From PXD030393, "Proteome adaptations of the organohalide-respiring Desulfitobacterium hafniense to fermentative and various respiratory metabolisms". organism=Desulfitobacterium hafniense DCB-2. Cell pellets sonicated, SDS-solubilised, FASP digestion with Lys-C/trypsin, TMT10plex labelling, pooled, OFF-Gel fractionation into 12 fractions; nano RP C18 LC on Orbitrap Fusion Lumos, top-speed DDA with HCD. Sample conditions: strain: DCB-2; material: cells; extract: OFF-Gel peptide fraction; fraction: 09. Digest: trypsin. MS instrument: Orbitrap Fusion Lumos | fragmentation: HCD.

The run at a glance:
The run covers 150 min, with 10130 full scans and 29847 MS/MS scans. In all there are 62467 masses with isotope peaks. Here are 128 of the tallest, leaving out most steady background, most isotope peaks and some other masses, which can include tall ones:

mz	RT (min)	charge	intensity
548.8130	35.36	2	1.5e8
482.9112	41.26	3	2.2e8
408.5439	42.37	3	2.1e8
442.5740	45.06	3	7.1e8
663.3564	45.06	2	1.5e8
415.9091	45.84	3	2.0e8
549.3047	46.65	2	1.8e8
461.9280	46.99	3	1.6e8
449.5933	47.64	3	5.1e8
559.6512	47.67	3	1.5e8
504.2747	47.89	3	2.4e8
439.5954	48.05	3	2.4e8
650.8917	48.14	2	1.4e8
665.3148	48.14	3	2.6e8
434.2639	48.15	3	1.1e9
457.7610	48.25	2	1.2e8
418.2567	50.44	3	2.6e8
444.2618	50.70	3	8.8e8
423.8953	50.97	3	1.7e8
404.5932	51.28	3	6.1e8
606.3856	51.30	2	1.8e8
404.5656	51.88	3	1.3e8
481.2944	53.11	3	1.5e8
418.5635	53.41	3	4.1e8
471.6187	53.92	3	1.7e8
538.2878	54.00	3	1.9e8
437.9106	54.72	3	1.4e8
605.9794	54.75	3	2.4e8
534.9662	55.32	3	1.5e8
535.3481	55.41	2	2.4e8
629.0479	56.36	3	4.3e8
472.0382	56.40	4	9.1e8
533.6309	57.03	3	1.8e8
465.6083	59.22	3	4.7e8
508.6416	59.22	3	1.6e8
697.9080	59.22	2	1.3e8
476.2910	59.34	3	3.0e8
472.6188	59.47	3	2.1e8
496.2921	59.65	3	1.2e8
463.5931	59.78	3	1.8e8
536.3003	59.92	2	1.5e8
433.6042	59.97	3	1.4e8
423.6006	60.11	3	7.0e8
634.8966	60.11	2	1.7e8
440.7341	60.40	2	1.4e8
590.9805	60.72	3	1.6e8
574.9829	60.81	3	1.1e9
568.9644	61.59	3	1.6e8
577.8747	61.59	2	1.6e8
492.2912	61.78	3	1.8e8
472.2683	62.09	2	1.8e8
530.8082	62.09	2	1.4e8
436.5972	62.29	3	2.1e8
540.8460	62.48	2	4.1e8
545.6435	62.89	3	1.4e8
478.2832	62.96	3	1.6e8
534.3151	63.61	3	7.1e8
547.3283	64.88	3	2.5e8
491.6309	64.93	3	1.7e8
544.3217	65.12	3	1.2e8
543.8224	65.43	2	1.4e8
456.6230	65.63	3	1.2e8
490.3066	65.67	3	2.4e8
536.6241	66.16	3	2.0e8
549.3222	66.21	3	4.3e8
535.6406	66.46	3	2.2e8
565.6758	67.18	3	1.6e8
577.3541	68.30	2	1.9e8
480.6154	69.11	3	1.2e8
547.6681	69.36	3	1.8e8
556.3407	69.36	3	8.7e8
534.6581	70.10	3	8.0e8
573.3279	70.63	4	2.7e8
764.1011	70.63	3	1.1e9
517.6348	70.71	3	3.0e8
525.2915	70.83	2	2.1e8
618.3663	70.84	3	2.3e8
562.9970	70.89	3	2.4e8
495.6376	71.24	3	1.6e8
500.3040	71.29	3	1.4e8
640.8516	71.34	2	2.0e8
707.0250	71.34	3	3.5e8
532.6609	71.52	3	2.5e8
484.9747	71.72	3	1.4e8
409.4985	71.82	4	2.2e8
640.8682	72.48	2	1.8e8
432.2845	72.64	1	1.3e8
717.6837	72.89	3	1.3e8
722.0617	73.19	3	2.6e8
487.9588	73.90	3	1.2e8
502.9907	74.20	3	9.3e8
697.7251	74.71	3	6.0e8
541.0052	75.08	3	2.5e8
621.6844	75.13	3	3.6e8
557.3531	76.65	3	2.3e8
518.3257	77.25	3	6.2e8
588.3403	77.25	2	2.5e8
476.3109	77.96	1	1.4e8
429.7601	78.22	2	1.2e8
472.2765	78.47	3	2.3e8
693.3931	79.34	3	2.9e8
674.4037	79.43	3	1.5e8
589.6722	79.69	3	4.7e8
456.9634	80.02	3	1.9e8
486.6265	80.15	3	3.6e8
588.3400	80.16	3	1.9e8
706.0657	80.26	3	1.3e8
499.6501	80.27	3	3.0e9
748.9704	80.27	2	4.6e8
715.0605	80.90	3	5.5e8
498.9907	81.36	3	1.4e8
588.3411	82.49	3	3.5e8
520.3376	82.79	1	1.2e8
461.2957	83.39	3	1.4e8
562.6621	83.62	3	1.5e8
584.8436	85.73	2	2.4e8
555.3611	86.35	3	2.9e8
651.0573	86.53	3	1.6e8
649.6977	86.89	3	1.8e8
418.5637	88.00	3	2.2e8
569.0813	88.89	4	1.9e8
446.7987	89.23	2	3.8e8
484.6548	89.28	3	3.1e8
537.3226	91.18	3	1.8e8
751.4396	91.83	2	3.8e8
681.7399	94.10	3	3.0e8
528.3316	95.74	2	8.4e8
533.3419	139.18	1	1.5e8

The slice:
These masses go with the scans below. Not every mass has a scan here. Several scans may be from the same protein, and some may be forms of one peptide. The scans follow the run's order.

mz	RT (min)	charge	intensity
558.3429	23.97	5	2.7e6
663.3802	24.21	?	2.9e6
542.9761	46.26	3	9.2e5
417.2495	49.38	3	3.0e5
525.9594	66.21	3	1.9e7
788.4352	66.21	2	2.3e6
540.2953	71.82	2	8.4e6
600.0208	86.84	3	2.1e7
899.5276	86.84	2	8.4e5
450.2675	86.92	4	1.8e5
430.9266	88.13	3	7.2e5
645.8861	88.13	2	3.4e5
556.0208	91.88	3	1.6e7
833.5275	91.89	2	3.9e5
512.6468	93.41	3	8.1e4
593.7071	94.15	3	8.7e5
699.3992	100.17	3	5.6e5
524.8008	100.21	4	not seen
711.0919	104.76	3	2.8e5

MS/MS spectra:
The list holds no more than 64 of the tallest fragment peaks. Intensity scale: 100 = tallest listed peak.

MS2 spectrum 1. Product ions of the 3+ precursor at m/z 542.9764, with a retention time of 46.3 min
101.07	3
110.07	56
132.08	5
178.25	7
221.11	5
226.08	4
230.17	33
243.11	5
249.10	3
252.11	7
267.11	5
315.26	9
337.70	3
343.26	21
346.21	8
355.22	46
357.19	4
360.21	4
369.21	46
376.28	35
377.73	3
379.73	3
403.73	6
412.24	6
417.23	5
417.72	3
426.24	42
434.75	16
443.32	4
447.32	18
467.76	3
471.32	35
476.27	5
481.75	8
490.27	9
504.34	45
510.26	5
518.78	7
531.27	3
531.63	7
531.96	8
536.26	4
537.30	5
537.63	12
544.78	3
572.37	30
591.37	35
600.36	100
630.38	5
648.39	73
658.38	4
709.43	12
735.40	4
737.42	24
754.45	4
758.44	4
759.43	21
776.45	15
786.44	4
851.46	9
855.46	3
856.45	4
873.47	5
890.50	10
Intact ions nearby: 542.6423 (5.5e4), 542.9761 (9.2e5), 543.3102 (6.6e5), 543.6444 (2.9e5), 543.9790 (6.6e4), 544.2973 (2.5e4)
Candidates:
* (tmt)-IQEHNQGSGAK(tmt) (confidence 99%)
Protein: Excinuclease ABC C subunit domain protein (Dhaf_3055, B8G017)
Fragment ions: {"101.07": "immonium Q", "110.07": "immonium H", "230.17": "tag ion", "243.11": "NQ internal", "249.10": "EH-H2O internal", "252.11": "HN internal", "267.11": "EH internal", "315.26": "a1", "343.26": "b1", "360.21": "b4-H2O++", "369.21": "b4++", "376.28": "y1", "379.73": "y6-H2O++", "417.23": "b5-H2O++", "417.72": "b5-NH3++", "426.24": "b5++", "443.32": "a2", "447.32": "y2", "471.32": "b2", "481.75": "b6-NH3++", "490.27": "b6++", "504.34": "y3", "510.26": "b7-NH3++", "518.78": "b7++", "537.30": "precursor-NH3+++", "572.37": "a3", "591.37": "y4", "600.36": "b3", "630.38": "y5-H2O", "648.39": "y5", "709.43": "a4", "737.42": "b4", "758.44": "y6-H2O", "759.43": "y6-NH3", "776.45": "y6", "851.46": "b5", "873.47": "y7-NH3", "890.50": "y7"}

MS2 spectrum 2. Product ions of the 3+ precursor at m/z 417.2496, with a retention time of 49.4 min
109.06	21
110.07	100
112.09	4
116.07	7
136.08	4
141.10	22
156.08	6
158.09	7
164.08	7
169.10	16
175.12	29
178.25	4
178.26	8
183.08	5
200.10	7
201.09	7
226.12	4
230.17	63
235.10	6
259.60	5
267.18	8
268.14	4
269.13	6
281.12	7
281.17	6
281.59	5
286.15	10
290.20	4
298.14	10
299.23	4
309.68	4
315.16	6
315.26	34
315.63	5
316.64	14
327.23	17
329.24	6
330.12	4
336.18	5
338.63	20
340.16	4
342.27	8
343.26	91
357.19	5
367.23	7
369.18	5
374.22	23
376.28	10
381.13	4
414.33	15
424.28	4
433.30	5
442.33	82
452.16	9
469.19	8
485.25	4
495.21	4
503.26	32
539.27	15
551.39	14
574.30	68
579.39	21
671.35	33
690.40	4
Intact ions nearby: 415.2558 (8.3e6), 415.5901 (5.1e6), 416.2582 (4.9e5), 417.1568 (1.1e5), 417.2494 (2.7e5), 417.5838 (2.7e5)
Candidates:
* (tmt)-IVHPAEAQR (confidence 99%)
Protein: tRNA (guanine-N(1)-)-methyltransferase C-terminal domain-containing protein (Dhaf_3756, B8FRL2)
Fragment ions: {"110.07": "immonium H", "112.09": "immonium R-NH3", "141.10": "PA-CO internal", "158.09": "y1-NH3", "169.10": "PA internal", "175.12": "y1", "183.08": "AE-H2O internal", "200.10": "AQ internal", "201.09": "AE internal", "230.17": "tag ion", "286.15": "y2-NH3", "290.20": "b3++", "298.14": "PAE internal", "315.26": "a1", "336.18": "y6++", "343.26": "b1", "357.19": "y3-NH3", "369.18": "PAEA internal", "374.22": "y3", "414.33": "a2", "442.33": "b2", "485.25": "y4-H2O", "503.26": "y4", "551.39": "a3", "574.30": "y5", "579.39": "b3", "671.35": "y6"}

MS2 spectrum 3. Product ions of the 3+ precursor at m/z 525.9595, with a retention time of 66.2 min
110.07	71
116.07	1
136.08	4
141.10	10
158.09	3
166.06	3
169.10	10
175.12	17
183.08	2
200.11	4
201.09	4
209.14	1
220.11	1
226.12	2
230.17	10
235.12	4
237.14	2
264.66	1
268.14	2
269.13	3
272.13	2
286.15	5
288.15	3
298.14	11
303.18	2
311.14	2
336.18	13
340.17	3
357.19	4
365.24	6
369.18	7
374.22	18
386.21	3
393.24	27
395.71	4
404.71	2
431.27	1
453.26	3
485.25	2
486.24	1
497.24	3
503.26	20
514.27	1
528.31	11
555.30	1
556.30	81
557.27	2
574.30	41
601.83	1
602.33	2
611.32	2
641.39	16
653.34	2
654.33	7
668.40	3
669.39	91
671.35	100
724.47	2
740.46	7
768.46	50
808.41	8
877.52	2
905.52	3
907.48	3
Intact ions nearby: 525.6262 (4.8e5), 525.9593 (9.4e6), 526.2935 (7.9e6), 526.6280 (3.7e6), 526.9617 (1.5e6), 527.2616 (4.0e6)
Compared with scan 2, this peptide measures about 326.13 Da heavier. Shared peaks include that scan's y1, y3, y4, y5, y6 and y6++. Moved by the same mass, divided by the ion's charge: scan 2's b1 to 669.39 (b3 here), b2 to 768.46 (b4 here), b3 to 905.52 (b5 here), b3++ to 453.26 (b5++ here).
Candidates:
* (tmt)-YYIVHPAEAQR (confidence 99%)
Protein: tRNA (guanine-N(1)-)-methyltransferase C-terminal domain-containing protein (Dhaf_3756, B8FRL2)
Fragment ions: {"110.07": "immonium H", "136.08": "immonium Y", "141.10": "PA-CO internal", "158.09": "y1-NH3", "169.10": "PA internal", "175.12": "y1", "183.08": "AE-H2O internal", "200.11": "AQ internal", "201.09": "AE internal", "209.14": "VH-CO internal", "230.17": "tag ion", "235.12": "HP internal", "237.14": "VH internal", "272.13": "AEA internal", "286.15": "y2-NH3", "298.14": "PAE internal", "303.18": "y2", "336.18": "y6++", "357.19": "y3-NH3", "365.24": "a1", "369.18": "PAEA internal", "374.22": "y3", "393.24": "b1", "395.71": "y7-H2O++", "404.71": "y7++", "453.26": "b5++", "485.25": "y4-H2O", "486.24": "y4-NH3", "497.24": "PAEAQ internal", "503.26": "y4", "528.31": "a2", "556.30": "b2", "557.27": "y5-NH3", "574.30": "y5", "601.83": "b8++", "602.33": "b8++ M+1", "641.39": "a3", "653.34": "y6-H2O", "654.33": "y6-NH3", "669.39": "b3", "671.35": "y6", "740.46": "a4", "768.46": "b4", "808.41": "y7", "877.52": "a5", "905.52": "b5", "907.48": "y8"}

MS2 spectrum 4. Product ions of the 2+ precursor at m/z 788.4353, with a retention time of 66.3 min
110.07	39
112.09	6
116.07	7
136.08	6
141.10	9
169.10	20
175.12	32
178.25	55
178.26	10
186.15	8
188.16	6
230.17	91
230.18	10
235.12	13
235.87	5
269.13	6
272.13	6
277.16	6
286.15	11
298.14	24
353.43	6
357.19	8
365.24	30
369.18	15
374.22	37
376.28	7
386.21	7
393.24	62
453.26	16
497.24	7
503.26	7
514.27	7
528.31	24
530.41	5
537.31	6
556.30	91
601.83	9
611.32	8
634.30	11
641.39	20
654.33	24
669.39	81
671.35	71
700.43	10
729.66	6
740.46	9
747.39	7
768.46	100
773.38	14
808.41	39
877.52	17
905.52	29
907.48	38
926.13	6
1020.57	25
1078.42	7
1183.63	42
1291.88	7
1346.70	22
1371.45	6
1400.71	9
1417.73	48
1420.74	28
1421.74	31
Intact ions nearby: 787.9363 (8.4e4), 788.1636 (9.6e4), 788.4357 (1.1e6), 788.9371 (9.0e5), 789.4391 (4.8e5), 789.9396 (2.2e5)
The same neutral mass as scan 3, in a different charge state and at about the same time. The peaks in common include scan 3's b5++, b8++, y1, y3, y4, y6, y7 and y8.
Candidates:
* (tmt)-YYIVHPAEAQR (confidence 99%)
Protein: tRNA (guanine-N(1)-)-methyltransferase C-terminal domain-containing protein (Dhaf_3756, B8FRL2)
Fragment ions: {"110.07": "immonium H", "112.09": "immonium R-NH3", "136.08": "immonium Y", "141.10": "PA-CO internal", "169.10": "PA internal", "175.12": "y1", "230.17": "tag ion", "235.12": "HP internal", "272.13": "AEA internal", "277.16": "YI internal", "286.15": "y2-NH3", "298.14": "PAE internal", "357.19": "y3-NH3", "365.24": "a1", "369.18": "PAEA internal", "374.22": "y3", "393.24": "b1", "453.26": "b5++", "497.24": "PAEAQ internal", "503.26": "y4", "528.31": "a2", "537.31": "b7++", "556.30": "b2", "601.83": "b8++", "641.39": "a3", "654.33": "y6-NH3", "669.39": "b3", "671.35": "y6", "740.46": "a4", "768.46": "b4", "808.41": "y7", "877.52": "a5", "905.52": "b5", "907.48": "y8", "1020.57": "y9", "1183.63": "y10"}

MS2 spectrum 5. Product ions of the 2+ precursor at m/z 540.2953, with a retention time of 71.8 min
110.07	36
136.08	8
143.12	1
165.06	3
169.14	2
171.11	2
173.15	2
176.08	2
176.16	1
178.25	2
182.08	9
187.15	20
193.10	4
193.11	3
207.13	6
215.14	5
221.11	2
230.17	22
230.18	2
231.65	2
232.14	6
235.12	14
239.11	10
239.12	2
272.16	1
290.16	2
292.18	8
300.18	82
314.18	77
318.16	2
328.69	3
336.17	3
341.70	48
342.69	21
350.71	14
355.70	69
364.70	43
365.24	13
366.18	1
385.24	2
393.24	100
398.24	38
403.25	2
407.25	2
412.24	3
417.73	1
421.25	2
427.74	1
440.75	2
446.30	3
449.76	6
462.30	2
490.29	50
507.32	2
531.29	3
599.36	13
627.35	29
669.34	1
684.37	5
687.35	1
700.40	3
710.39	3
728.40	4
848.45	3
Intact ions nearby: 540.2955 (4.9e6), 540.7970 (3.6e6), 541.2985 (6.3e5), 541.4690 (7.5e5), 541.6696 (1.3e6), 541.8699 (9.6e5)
Candidates:
* (tmt)-YPHTLGY (confidence 95%)
Protein: tRNA (guanine-N(1)-)-methyltransferase C-terminal domain-containing protein (Dhaf_3756, B8FRL2)
Fragment ions: {"110.07": "immonium H", "136.08": "immonium Y", "143.12": "LG-CO internal", "171.11": "LG internal", "182.08": "y1", "187.15": "TL-CO internal", "207.13": "PH-CO internal", "215.14": "TL internal", "221.11": "HT-H2O internal", "230.17": "tag ion", "235.12": "PH internal", "239.11": "y2", "239.12": "HT internal", "272.16": "TLG internal", "318.16": "PHT-H2O internal", "336.17": "PHT internal", "355.70": "b4-H2O++", "364.70": "b4++", "365.24": "a1", "393.24": "b1", "412.24": "b5-H2O++", "421.25": "b5++", "440.75": "b6-H2O++", "449.76": "b6++", "462.30": "a2", "490.29": "b2", "531.29": "precursor-H2O++", "599.36": "a3", "627.35": "b3", "669.34": "y6-H2O", "687.35": "y6", "700.40": "a4", "710.39": "b4-H2O", "728.40": "b4"}

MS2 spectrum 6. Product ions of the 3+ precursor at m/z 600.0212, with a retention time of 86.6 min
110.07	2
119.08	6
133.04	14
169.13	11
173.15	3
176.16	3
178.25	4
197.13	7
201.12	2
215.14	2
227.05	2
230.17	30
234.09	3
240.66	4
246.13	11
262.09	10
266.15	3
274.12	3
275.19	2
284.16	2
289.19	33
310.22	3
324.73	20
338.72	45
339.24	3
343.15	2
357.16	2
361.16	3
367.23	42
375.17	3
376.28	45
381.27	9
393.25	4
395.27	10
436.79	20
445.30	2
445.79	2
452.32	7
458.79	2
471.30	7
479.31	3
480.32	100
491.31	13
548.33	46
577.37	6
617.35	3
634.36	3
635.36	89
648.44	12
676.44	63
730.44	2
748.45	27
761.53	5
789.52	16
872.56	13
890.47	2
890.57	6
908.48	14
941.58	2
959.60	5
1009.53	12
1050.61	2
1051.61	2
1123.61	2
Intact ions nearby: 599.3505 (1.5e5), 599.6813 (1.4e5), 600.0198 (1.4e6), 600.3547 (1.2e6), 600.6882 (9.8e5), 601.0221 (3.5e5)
Candidates:
* (tmt)-HLPVITC(cam)LSGDK(tmt) (confidence 99%)
Protein: CO-methylating acetyl-CoA synthase (Dhaf_2797, B8FXA2)
Fragment ions: {"110.07": "immonium H", "133.04": "immonium C(cam)", "169.13": "PV-CO internal", "197.13": "PV internal", "201.12": "LS internal", "215.14": "IT internal", "230.17": "tag ion", "234.09": "TC(cam)-CO internal", "240.66": "b2++", "246.13": "C(cam)L-CO internal", "262.09": "TC(cam) internal", "266.15": "y3-NH3++", "274.12": "C(cam)L internal", "289.19": "b3++", "310.22": "LPV internal", "338.72": "b4++", "339.24": "a1", "343.15": "C(cam)LS-H2O internal", "357.16": "ITC(cam)-H2O internal", "361.16": "C(cam)LS internal", "367.23": "b1", "375.17": "ITC(cam) internal", "376.28": "y1", "395.27": "b5++", "436.79": "b6-H2O++", "445.79": "b6++", "452.32": "a2", "480.32": "b2", "491.31": "y2", "548.33": "y3", "577.37": "b3", "617.35": "y4-H2O", "635.36": "y4", "648.44": "a4", "676.44": "b4", "730.44": "y5-H2O", "748.45": "y5", "761.53": "a5", "789.52": "b5", "872.56": "b6-H2O", "890.47": "y6-H2O", "890.57": "b6", "908.48": "y6", "1009.53": "y7", "1050.61": "b7", "1051.61": "b7 M+1"}

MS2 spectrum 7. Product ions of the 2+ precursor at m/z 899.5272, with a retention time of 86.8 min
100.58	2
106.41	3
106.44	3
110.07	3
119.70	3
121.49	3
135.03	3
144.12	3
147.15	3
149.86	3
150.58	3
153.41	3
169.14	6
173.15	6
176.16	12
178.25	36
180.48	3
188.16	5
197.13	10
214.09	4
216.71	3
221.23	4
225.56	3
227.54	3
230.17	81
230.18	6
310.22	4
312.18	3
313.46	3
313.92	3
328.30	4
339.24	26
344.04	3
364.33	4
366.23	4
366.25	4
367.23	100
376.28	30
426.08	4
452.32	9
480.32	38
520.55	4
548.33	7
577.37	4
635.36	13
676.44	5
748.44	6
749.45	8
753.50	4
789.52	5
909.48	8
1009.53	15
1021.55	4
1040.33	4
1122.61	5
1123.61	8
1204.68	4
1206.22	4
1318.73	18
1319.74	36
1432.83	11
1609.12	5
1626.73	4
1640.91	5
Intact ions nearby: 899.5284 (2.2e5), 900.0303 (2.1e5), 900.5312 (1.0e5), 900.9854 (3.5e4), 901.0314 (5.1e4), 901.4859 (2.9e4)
Same neutral mass as scan 6, at another charge and at about the same time. Shared peaks include scan 6's b3, b4, b5, y1, y3, y4, y5 and y7.
Candidates:
* (tmt)-HLPVITC(cam)LSGDK(tmt) (confidence 99%)
Protein: CO-methylating acetyl-CoA synthase (Dhaf_2797, B8FXA2)
Fragment ions: {"110.07": "immonium H", "169.14": "PV-CO internal", "197.13": "PV internal", "230.17": "tag ion", "310.22": "LPV internal", "339.24": "a1", "367.23": "b1", "376.28": "y1", "452.32": "a2", "480.32": "b2", "548.33": "y3", "577.37": "b3", "635.36": "y4", "676.44": "b4", "748.44": "y5", "789.52": "b5", "1009.53": "y7", "1122.61": "y8", "1318.73": "y10"}

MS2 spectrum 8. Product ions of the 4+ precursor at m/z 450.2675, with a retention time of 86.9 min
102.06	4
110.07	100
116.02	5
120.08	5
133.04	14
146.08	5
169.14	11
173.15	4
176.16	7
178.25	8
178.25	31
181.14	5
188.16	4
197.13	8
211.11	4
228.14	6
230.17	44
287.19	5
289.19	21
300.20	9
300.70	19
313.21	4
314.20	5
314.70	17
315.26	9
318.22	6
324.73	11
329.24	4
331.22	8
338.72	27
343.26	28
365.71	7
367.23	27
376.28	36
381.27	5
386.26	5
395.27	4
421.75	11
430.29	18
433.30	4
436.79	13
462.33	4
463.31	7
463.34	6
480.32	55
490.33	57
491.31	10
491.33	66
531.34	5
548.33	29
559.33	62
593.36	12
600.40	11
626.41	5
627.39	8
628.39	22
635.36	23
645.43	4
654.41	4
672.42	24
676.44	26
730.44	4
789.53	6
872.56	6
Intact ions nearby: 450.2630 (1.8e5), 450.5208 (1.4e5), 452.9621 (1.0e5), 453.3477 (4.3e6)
The same neutral mass as scan 6, in a different charge state and at about the same time. Shared peaks include scan 6's b4, b4++, b5, b5++, y1, y2, y3 and y4.
Candidates:
* (tmt)-HLPVITC(cam)LSGDK(tmt) (confidence 99%)
Protein: CO-methylating acetyl-CoA synthase (Dhaf_2797, B8FXA2)
Fragment ions: {"110.07": "immonium H", "133.04": "immonium C(cam)", "230.17": "tag ion", "289.19": "b3++", "338.72": "b4++", "367.23": "b1", "376.28": "y1", "386.26": "b5-H2O++", "395.27": "b5++", "436.79": "b6-H2O++", "480.32": "b2", "491.31": "y2", "548.33": "y3", "635.36": "y4", "676.44": "b4", "730.44": "y5-H2O", "789.53": "b5", "872.56": "b6-H2O"}

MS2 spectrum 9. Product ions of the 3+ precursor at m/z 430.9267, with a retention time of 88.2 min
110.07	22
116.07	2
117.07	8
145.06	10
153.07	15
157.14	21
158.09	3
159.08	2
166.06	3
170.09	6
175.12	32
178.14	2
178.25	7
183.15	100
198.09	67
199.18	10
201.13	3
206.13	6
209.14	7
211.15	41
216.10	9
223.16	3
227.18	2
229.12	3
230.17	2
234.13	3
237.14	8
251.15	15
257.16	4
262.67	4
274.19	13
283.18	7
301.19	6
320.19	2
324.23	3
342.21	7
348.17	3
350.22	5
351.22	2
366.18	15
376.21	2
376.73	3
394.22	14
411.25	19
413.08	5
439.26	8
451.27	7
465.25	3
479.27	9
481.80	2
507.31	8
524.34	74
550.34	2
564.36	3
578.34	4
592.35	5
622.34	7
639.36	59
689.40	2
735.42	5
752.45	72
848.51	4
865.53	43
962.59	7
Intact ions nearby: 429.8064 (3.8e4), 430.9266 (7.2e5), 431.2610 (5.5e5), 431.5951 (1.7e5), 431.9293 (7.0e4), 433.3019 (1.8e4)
Candidates:
* GSAIPLIDLHVR (confidence 99%)
Protein: CheW protein (Dhaf_4120, B8FTN7)
Fragment ions: {"110.07": "immonium H", "117.07": "a2", "145.06": "b2", "158.09": "y1-NH3", "159.08": "SA internal", "175.12": "y1", "183.15": "IP-CO internal", "198.09": "b3-H2O", "199.18": "LI-CO internal", "201.13": "ID-CO internal", "206.13": "y3++", "209.14": "HV-CO internal", "211.15": "IP internal", "216.10": "b3", "223.16": "LH-CO internal", "227.18": "LI internal", "229.12": "ID internal", "237.14": "HV internal", "251.15": "LH internal", "257.16": "y2-NH3", "262.67": "y4++", "274.19": "y2", "320.19": "y5++", "324.23": "IPL internal", "342.21": "LID internal", "350.22": "LHV internal", "366.18": "DLH internal", "376.73": "y6++", "394.22": "y3-NH3", "411.25": "y3", "439.26": "PLID internal", "465.25": "DLHV internal", "479.27": "IDLH internal", "481.80": "y8++", "507.31": "y4-NH3", "524.34": "y4", "622.34": "y5-NH3", "639.36": "y5", "689.40": "PLIDLH internal", "735.42": "y6-NH3", "752.45": "y6", "848.51": "y7-NH3", "865.53": "y7", "962.59": "y8"}

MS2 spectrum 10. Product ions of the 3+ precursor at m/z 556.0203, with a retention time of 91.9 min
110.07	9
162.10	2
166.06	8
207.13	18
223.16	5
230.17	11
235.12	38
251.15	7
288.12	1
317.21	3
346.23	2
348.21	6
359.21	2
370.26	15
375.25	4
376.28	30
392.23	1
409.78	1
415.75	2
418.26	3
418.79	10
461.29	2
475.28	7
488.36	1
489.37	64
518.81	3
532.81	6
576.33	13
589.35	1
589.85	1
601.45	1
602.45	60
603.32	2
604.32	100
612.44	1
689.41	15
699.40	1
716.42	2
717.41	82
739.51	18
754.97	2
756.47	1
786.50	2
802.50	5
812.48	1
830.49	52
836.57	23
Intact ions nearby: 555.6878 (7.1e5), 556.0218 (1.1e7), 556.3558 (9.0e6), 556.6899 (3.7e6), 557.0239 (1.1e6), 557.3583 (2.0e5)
Candidates:
* (tmt)-STGEILPHLLK(tmt) (confidence 99%)
Protein: Glyceraldehyde-3-phosphate dehydrogenase (Dhaf_2781, B8FX86)
Fragment ions: {"110.07": "immonium H", "207.13": "PH-CO internal", "223.16": "HL-CO internal", "230.17": "tag ion", "235.12": "PH internal", "251.15": "HL internal", "288.12": "TGE internal", "317.21": "b1", "348.21": "LPH internal", "370.26": "y4++", "376.28": "y1", "418.26": "b2", "418.79": "y5++", "461.29": "ILPH internal", "475.28": "b3", "489.37": "y2", "532.81": "b8++", "576.33": "a4", "589.35": "b9++", "589.85": "b9++ M+1", "602.45": "y3", "604.32": "b4", "689.41": "a5", "699.40": "b5-H2O", "717.41": "b5", "739.51": "y4", "802.50": "a6", "812.48": "b6-H2O", "830.49": "b6", "836.57": "y5"}

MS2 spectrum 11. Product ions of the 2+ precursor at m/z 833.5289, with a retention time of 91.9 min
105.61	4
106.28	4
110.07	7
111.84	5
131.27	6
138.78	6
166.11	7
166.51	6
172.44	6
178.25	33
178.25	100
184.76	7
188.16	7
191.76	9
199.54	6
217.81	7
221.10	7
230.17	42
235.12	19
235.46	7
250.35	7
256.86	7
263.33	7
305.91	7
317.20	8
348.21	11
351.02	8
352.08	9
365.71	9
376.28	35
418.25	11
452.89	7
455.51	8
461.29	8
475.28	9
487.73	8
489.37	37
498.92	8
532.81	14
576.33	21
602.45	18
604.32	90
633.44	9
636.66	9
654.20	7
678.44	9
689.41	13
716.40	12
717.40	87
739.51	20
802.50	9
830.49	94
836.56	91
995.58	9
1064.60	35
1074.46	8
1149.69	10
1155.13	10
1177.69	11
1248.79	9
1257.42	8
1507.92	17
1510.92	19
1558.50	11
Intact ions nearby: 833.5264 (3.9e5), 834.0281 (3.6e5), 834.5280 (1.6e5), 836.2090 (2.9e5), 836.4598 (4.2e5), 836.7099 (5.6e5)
The same neutral mass as scan 10, at another charge and at about the same time. The peaks in common include scan 10's b5, b6, b8++, y1, y2, y3, y4 and y5.
Candidates:
* (tmt)-STGEILPHLLK(tmt) (confidence 99%)
Protein: Glyceraldehyde-3-phosphate dehydrogenase (Dhaf_2781, B8FX86)
Fragment ions: {"110.07": "immonium H", "230.17": "tag ion", "235.12": "PH internal", "317.20": "b1", "348.21": "LPH internal", "376.28": "y1", "418.25": "b2", "461.29": "ILPH internal", "475.28": "b3", "489.37": "y2", "532.81": "b8++", "576.33": "a4", "602.45": "y3", "604.32": "b4", "689.41": "a5", "717.40": "b5", "739.51": "y4", "802.50": "a6", "830.49": "b6", "836.56": "y5", "1064.60": "b8", "1149.69": "a9", "1177.69": "b9", "1248.79": "y9"}

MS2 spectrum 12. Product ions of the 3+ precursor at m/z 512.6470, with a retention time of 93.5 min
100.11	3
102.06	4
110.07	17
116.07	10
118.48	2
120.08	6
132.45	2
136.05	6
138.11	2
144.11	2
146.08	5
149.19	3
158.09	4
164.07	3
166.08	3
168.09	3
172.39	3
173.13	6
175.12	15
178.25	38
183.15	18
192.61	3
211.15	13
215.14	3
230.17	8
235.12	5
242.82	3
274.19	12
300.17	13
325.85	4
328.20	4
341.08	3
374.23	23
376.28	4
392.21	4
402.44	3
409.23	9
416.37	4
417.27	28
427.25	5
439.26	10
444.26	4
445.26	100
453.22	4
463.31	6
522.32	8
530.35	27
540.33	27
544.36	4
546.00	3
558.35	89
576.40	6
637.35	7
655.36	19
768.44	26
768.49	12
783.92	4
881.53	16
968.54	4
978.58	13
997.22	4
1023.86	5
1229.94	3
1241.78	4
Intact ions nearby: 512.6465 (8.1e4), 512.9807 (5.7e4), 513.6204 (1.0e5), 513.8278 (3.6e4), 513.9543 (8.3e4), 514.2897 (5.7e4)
Candidates:
* (tmt)-GSAIPLIDLH(ox)VR (confidence 75%)
Protein: CheW protein (Dhaf_4120, B8FTN7), if the peptide is right
Fragment ions: {"110.07": "immonium H", "158.09": "y1-NH3", "175.12": "y1", "183.15": "IP-CO internal", "211.15": "IP internal", "230.17": "tag ion", "274.19": "y2", "374.23": "b2", "409.23": "y3-H2O", "417.27": "a3", "427.25": "y3", "439.26": "PLID internal", "445.26": "b3", "522.32": "y4-H2O", "530.35": "a4", "540.33": "y4", "558.35": "b4", "637.35": "y5-H2O", "655.36": "y5", "768.44": "y6", "768.49": "b6", "881.53": "y7", "978.58": "y8"}

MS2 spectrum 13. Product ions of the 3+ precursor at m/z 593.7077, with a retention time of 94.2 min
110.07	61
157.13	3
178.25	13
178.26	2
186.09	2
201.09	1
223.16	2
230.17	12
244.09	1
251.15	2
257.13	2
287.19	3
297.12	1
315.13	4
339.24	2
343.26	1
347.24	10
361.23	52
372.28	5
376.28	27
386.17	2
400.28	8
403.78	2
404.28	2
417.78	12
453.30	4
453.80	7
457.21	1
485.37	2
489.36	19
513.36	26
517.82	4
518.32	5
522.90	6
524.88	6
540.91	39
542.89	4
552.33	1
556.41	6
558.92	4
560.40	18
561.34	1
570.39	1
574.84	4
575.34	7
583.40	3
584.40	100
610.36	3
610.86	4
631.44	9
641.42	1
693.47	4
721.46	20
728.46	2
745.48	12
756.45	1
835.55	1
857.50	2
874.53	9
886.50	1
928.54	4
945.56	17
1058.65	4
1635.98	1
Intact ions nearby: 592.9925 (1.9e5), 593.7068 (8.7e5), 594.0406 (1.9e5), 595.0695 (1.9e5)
Candidates:
* (tmt)-GILAHIAENAAIK(tmt) (confidence 99%)
Protein: Septicolysin (Dhaf_3591, B8FQS1)
Fragment ions: {"110.07": "immonium H", "186.09": "NA internal", "201.09": "AE internal", "223.16": "HI-CO internal", "230.17": "tag ion", "244.09": "EN internal", "251.15": "HI internal", "257.13": "NAA internal", "287.19": "b1", "297.12": "AEN-H2O internal", "315.13": "AEN internal", "361.23": "b5++", "372.28": "a2", "376.28": "y1", "386.17": "AENA internal", "400.28": "b2", "417.78": "b6++", "453.30": "b7++", "485.37": "a3", "489.36": "y2", "513.36": "b3", "517.82": "b8++", "518.32": "b8++ M+1", "556.41": "a4", "560.40": "y3", "574.84": "b9++", "584.40": "b4", "610.36": "b10++", "610.86": "b10++ M+1", "631.44": "y4", "693.47": "a5", "721.46": "b5", "728.46": "y5-NH3", "745.48": "y5", "857.50": "y6-NH3", "874.53": "y6", "928.54": "y7-NH3", "945.56": "y7", "1058.65": "y8"}

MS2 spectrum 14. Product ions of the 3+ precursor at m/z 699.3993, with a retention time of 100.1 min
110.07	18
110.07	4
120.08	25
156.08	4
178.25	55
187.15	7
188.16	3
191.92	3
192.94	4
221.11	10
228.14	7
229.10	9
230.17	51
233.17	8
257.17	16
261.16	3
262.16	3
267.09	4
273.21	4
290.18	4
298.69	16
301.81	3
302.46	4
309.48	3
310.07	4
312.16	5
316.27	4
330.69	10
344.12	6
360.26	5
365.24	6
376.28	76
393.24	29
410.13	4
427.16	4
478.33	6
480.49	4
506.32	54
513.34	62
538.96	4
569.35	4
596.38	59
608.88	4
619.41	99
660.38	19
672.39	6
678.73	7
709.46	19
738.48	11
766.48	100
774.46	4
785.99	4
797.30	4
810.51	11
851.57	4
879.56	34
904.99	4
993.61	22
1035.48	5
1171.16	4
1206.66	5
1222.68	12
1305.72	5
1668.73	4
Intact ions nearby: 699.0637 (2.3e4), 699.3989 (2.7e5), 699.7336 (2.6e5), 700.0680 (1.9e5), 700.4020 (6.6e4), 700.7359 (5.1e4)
Candidates:
* (tmt)-YILFLNNDTIM(ox)HK(tmt) (confidence 99%)
Protein: Glycosyl transferase family 2 (Dhaf_4474, B8FWH8)
Fragment ions: {"110.07": "immonium H", "120.08": "immonium F", "228.14": "LN internal", "229.10": "NN internal", "230.17": "tag ion", "233.17": "LF-CO internal", "257.17": "y2++", "261.16": "LF internal", "298.69": "y3-CH4SO++", "330.69": "y3++", "344.12": "NND internal", "365.24": "a1", "376.28": "y1", "393.24": "b1", "478.33": "a2", "506.32": "b2", "513.34": "y2", "596.38": "y3-CH4SO", "619.41": "b3", "660.38": "y3", "709.46": "y4-CH4SO", "738.48": "a4", "766.48": "b4", "810.51": "y5-CH4SO", "851.57": "a5", "879.56": "b5", "993.61": "b6", "1222.68": "b8", "1305.72": "b9-H2O"}

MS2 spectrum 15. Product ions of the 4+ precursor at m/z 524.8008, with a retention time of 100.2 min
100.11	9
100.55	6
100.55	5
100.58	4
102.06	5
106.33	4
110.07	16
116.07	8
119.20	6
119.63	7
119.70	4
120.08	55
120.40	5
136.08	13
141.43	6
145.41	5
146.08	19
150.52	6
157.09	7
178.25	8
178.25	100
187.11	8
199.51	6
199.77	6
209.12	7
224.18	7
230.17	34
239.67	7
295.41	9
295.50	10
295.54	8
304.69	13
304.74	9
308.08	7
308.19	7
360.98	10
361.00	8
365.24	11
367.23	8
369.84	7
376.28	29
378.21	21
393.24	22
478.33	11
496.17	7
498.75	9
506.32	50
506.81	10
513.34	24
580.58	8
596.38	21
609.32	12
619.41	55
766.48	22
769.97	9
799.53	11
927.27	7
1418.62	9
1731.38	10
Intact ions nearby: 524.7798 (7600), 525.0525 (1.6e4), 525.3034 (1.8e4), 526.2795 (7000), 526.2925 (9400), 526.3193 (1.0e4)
The same neutral mass as scan 14, in a different charge state and at about the same time. The peaks in common include that scan's b1, b2, b3, b4, y1 and y2.
Candidates:
* (tmt)-YILFLNNDTIM(ox)HK(tmt) (confidence 99%)
Protein: Glycosyl transferase family 2 (Dhaf_4474, B8FWH8)
Fragment ions: {"110.07": "immonium H", "120.08": "immonium F", "136.08": "immonium Y", "230.17": "tag ion", "365.24": "a1", "376.28": "y1", "393.24": "b1", "478.33": "a2", "506.32": "b2", "513.34": "y2", "596.38": "y3-CH4SO", "609.32": "y8++", "619.41": "b3", "766.48": "b4"}

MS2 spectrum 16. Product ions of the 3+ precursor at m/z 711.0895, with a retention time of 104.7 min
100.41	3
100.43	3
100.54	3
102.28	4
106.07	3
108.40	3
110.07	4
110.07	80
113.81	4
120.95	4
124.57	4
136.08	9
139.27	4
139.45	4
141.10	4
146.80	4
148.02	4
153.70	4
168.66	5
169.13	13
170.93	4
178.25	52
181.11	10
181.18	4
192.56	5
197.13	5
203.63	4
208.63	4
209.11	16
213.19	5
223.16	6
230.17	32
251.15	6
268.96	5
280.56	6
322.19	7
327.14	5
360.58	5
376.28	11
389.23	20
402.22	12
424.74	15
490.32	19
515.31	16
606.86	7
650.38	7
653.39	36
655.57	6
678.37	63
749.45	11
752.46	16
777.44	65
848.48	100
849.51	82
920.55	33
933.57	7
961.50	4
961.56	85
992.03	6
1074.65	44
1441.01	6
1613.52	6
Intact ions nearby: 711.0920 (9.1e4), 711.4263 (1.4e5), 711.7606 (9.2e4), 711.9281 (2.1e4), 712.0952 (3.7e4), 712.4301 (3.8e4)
Candidates:
* (tmt)-GDLYVALLHAPVYNK(tmt) (confidence 99%)
Protein: tRNA (guanine-N(1)-)-methyltransferase C-terminal domain-containing protein (Dhaf_3756, B8FRL2)
Fragment ions: {"110.07": "immonium H", "136.08": "immonium Y", "169.13": "PV-CO internal", "181.11": "HA-CO internal", "197.13": "PV internal", "209.11": "HA internal", "223.16": "LH-CO internal", "230.17": "tag ion", "251.15": "LH internal", "322.19": "LHA internal", "376.28": "y1", "402.22": "b2", "490.32": "y2", "515.31": "b3", "650.38": "a4", "653.39": "y3", "678.37": "b4", "749.45": "a5", "752.46": "y4", "777.44": "b5", "848.48": "b6", "849.51": "y5", "920.55": "y6", "933.57": "a7", "961.56": "b7", "1074.65": "b8"}

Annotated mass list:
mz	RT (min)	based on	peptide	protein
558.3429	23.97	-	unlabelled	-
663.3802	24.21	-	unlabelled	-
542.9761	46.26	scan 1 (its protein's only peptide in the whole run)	(tmt)-IQEHNQGSGAK(tmt)	Excinuclease ABC C subunit domain protein (B8G017) (rests on one peptide)
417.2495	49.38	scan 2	(tmt)-IVHPAEAQR	tRNA (guanine-N(1)-)-methyltransferase C-terminal domain-containing protein (B8FRL2)
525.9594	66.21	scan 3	(tmt)-YYIVHPAEAQR	tRNA (guanine-N(1)-)-methyltransferase C-terminal domain-containing protein (B8FRL2)
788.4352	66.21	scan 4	(tmt)-YYIVHPAEAQR	tRNA (guanine-N(1)-)-methyltransferase C-terminal domain-containing protein (B8FRL2)
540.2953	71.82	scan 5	(tmt)-YPHTLGY	tRNA (guanine-N(1)-)-methyltransferase C-terminal domain-containing protein (B8FRL2)
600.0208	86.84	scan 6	(tmt)-HLPVITC(cam)LSGDK(tmt)	CO-methylating acetyl-CoA synthase (B8FXA2)
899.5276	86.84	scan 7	(tmt)-HLPVITC(cam)LSGDK(tmt)	CO-methylating acetyl-CoA synthase (B8FXA2)
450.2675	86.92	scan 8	(tmt)-HLPVITC(cam)LSGDK(tmt)	CO-methylating acetyl-CoA synthase (B8FXA2)
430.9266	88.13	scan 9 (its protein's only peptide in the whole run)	GSAIPLIDLHVR	CheW protein (B8FTN7) (rests on one peptide)
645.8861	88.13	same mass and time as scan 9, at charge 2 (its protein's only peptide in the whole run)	GSAIPLIDLHVR	CheW protein (B8FTN7) (rests on one peptide)
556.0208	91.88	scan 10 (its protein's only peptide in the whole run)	(tmt)-STGEILPHLLK(tmt)	Glyceraldehyde-3-phosphate dehydrogenase (B8FX86) (rests on one peptide)
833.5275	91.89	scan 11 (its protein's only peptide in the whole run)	(tmt)-STGEILPHLLK(tmt)	Glyceraldehyde-3-phosphate dehydrogenase (B8FX86) (rests on one peptide)
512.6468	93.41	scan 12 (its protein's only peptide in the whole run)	(tmt)-GSAIPLIDLH(ox)VR (uncertain)	CheW protein (B8FTN7), if the peptide is right (rests on one peptide)
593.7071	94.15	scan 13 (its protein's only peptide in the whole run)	(tmt)-GILAHIAENAAIK(tmt)	Septicolysin (B8FQS1) (rests on one peptide)
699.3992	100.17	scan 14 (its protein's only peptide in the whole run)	(tmt)-YILFLNNDTIM(ox)HK(tmt)	Glycosyl transferase family 2 (B8FWH8) (rests on one peptide)
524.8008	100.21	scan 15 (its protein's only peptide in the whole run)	(tmt)-YILFLNNDTIM(ox)HK(tmt)	Glycosyl transferase family 2 (B8FWH8) (rests on one peptide)
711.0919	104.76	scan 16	(tmt)-GDLYVALLHAPVYNK(tmt)	tRNA (guanine-N(1)-)-methyltransferase C-terminal domain-containing protein (B8FRL2)

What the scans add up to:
- Scans 2, 3, 4, 5 and 16: 4 peptides of tRNA (guanine-N(1)-)-methyltransferase C-terminal domain-containing protein (Dhaf_3756, B8FRL2). These scans cover residues 2-16, 45-55 and 115-121 of its 185 residues.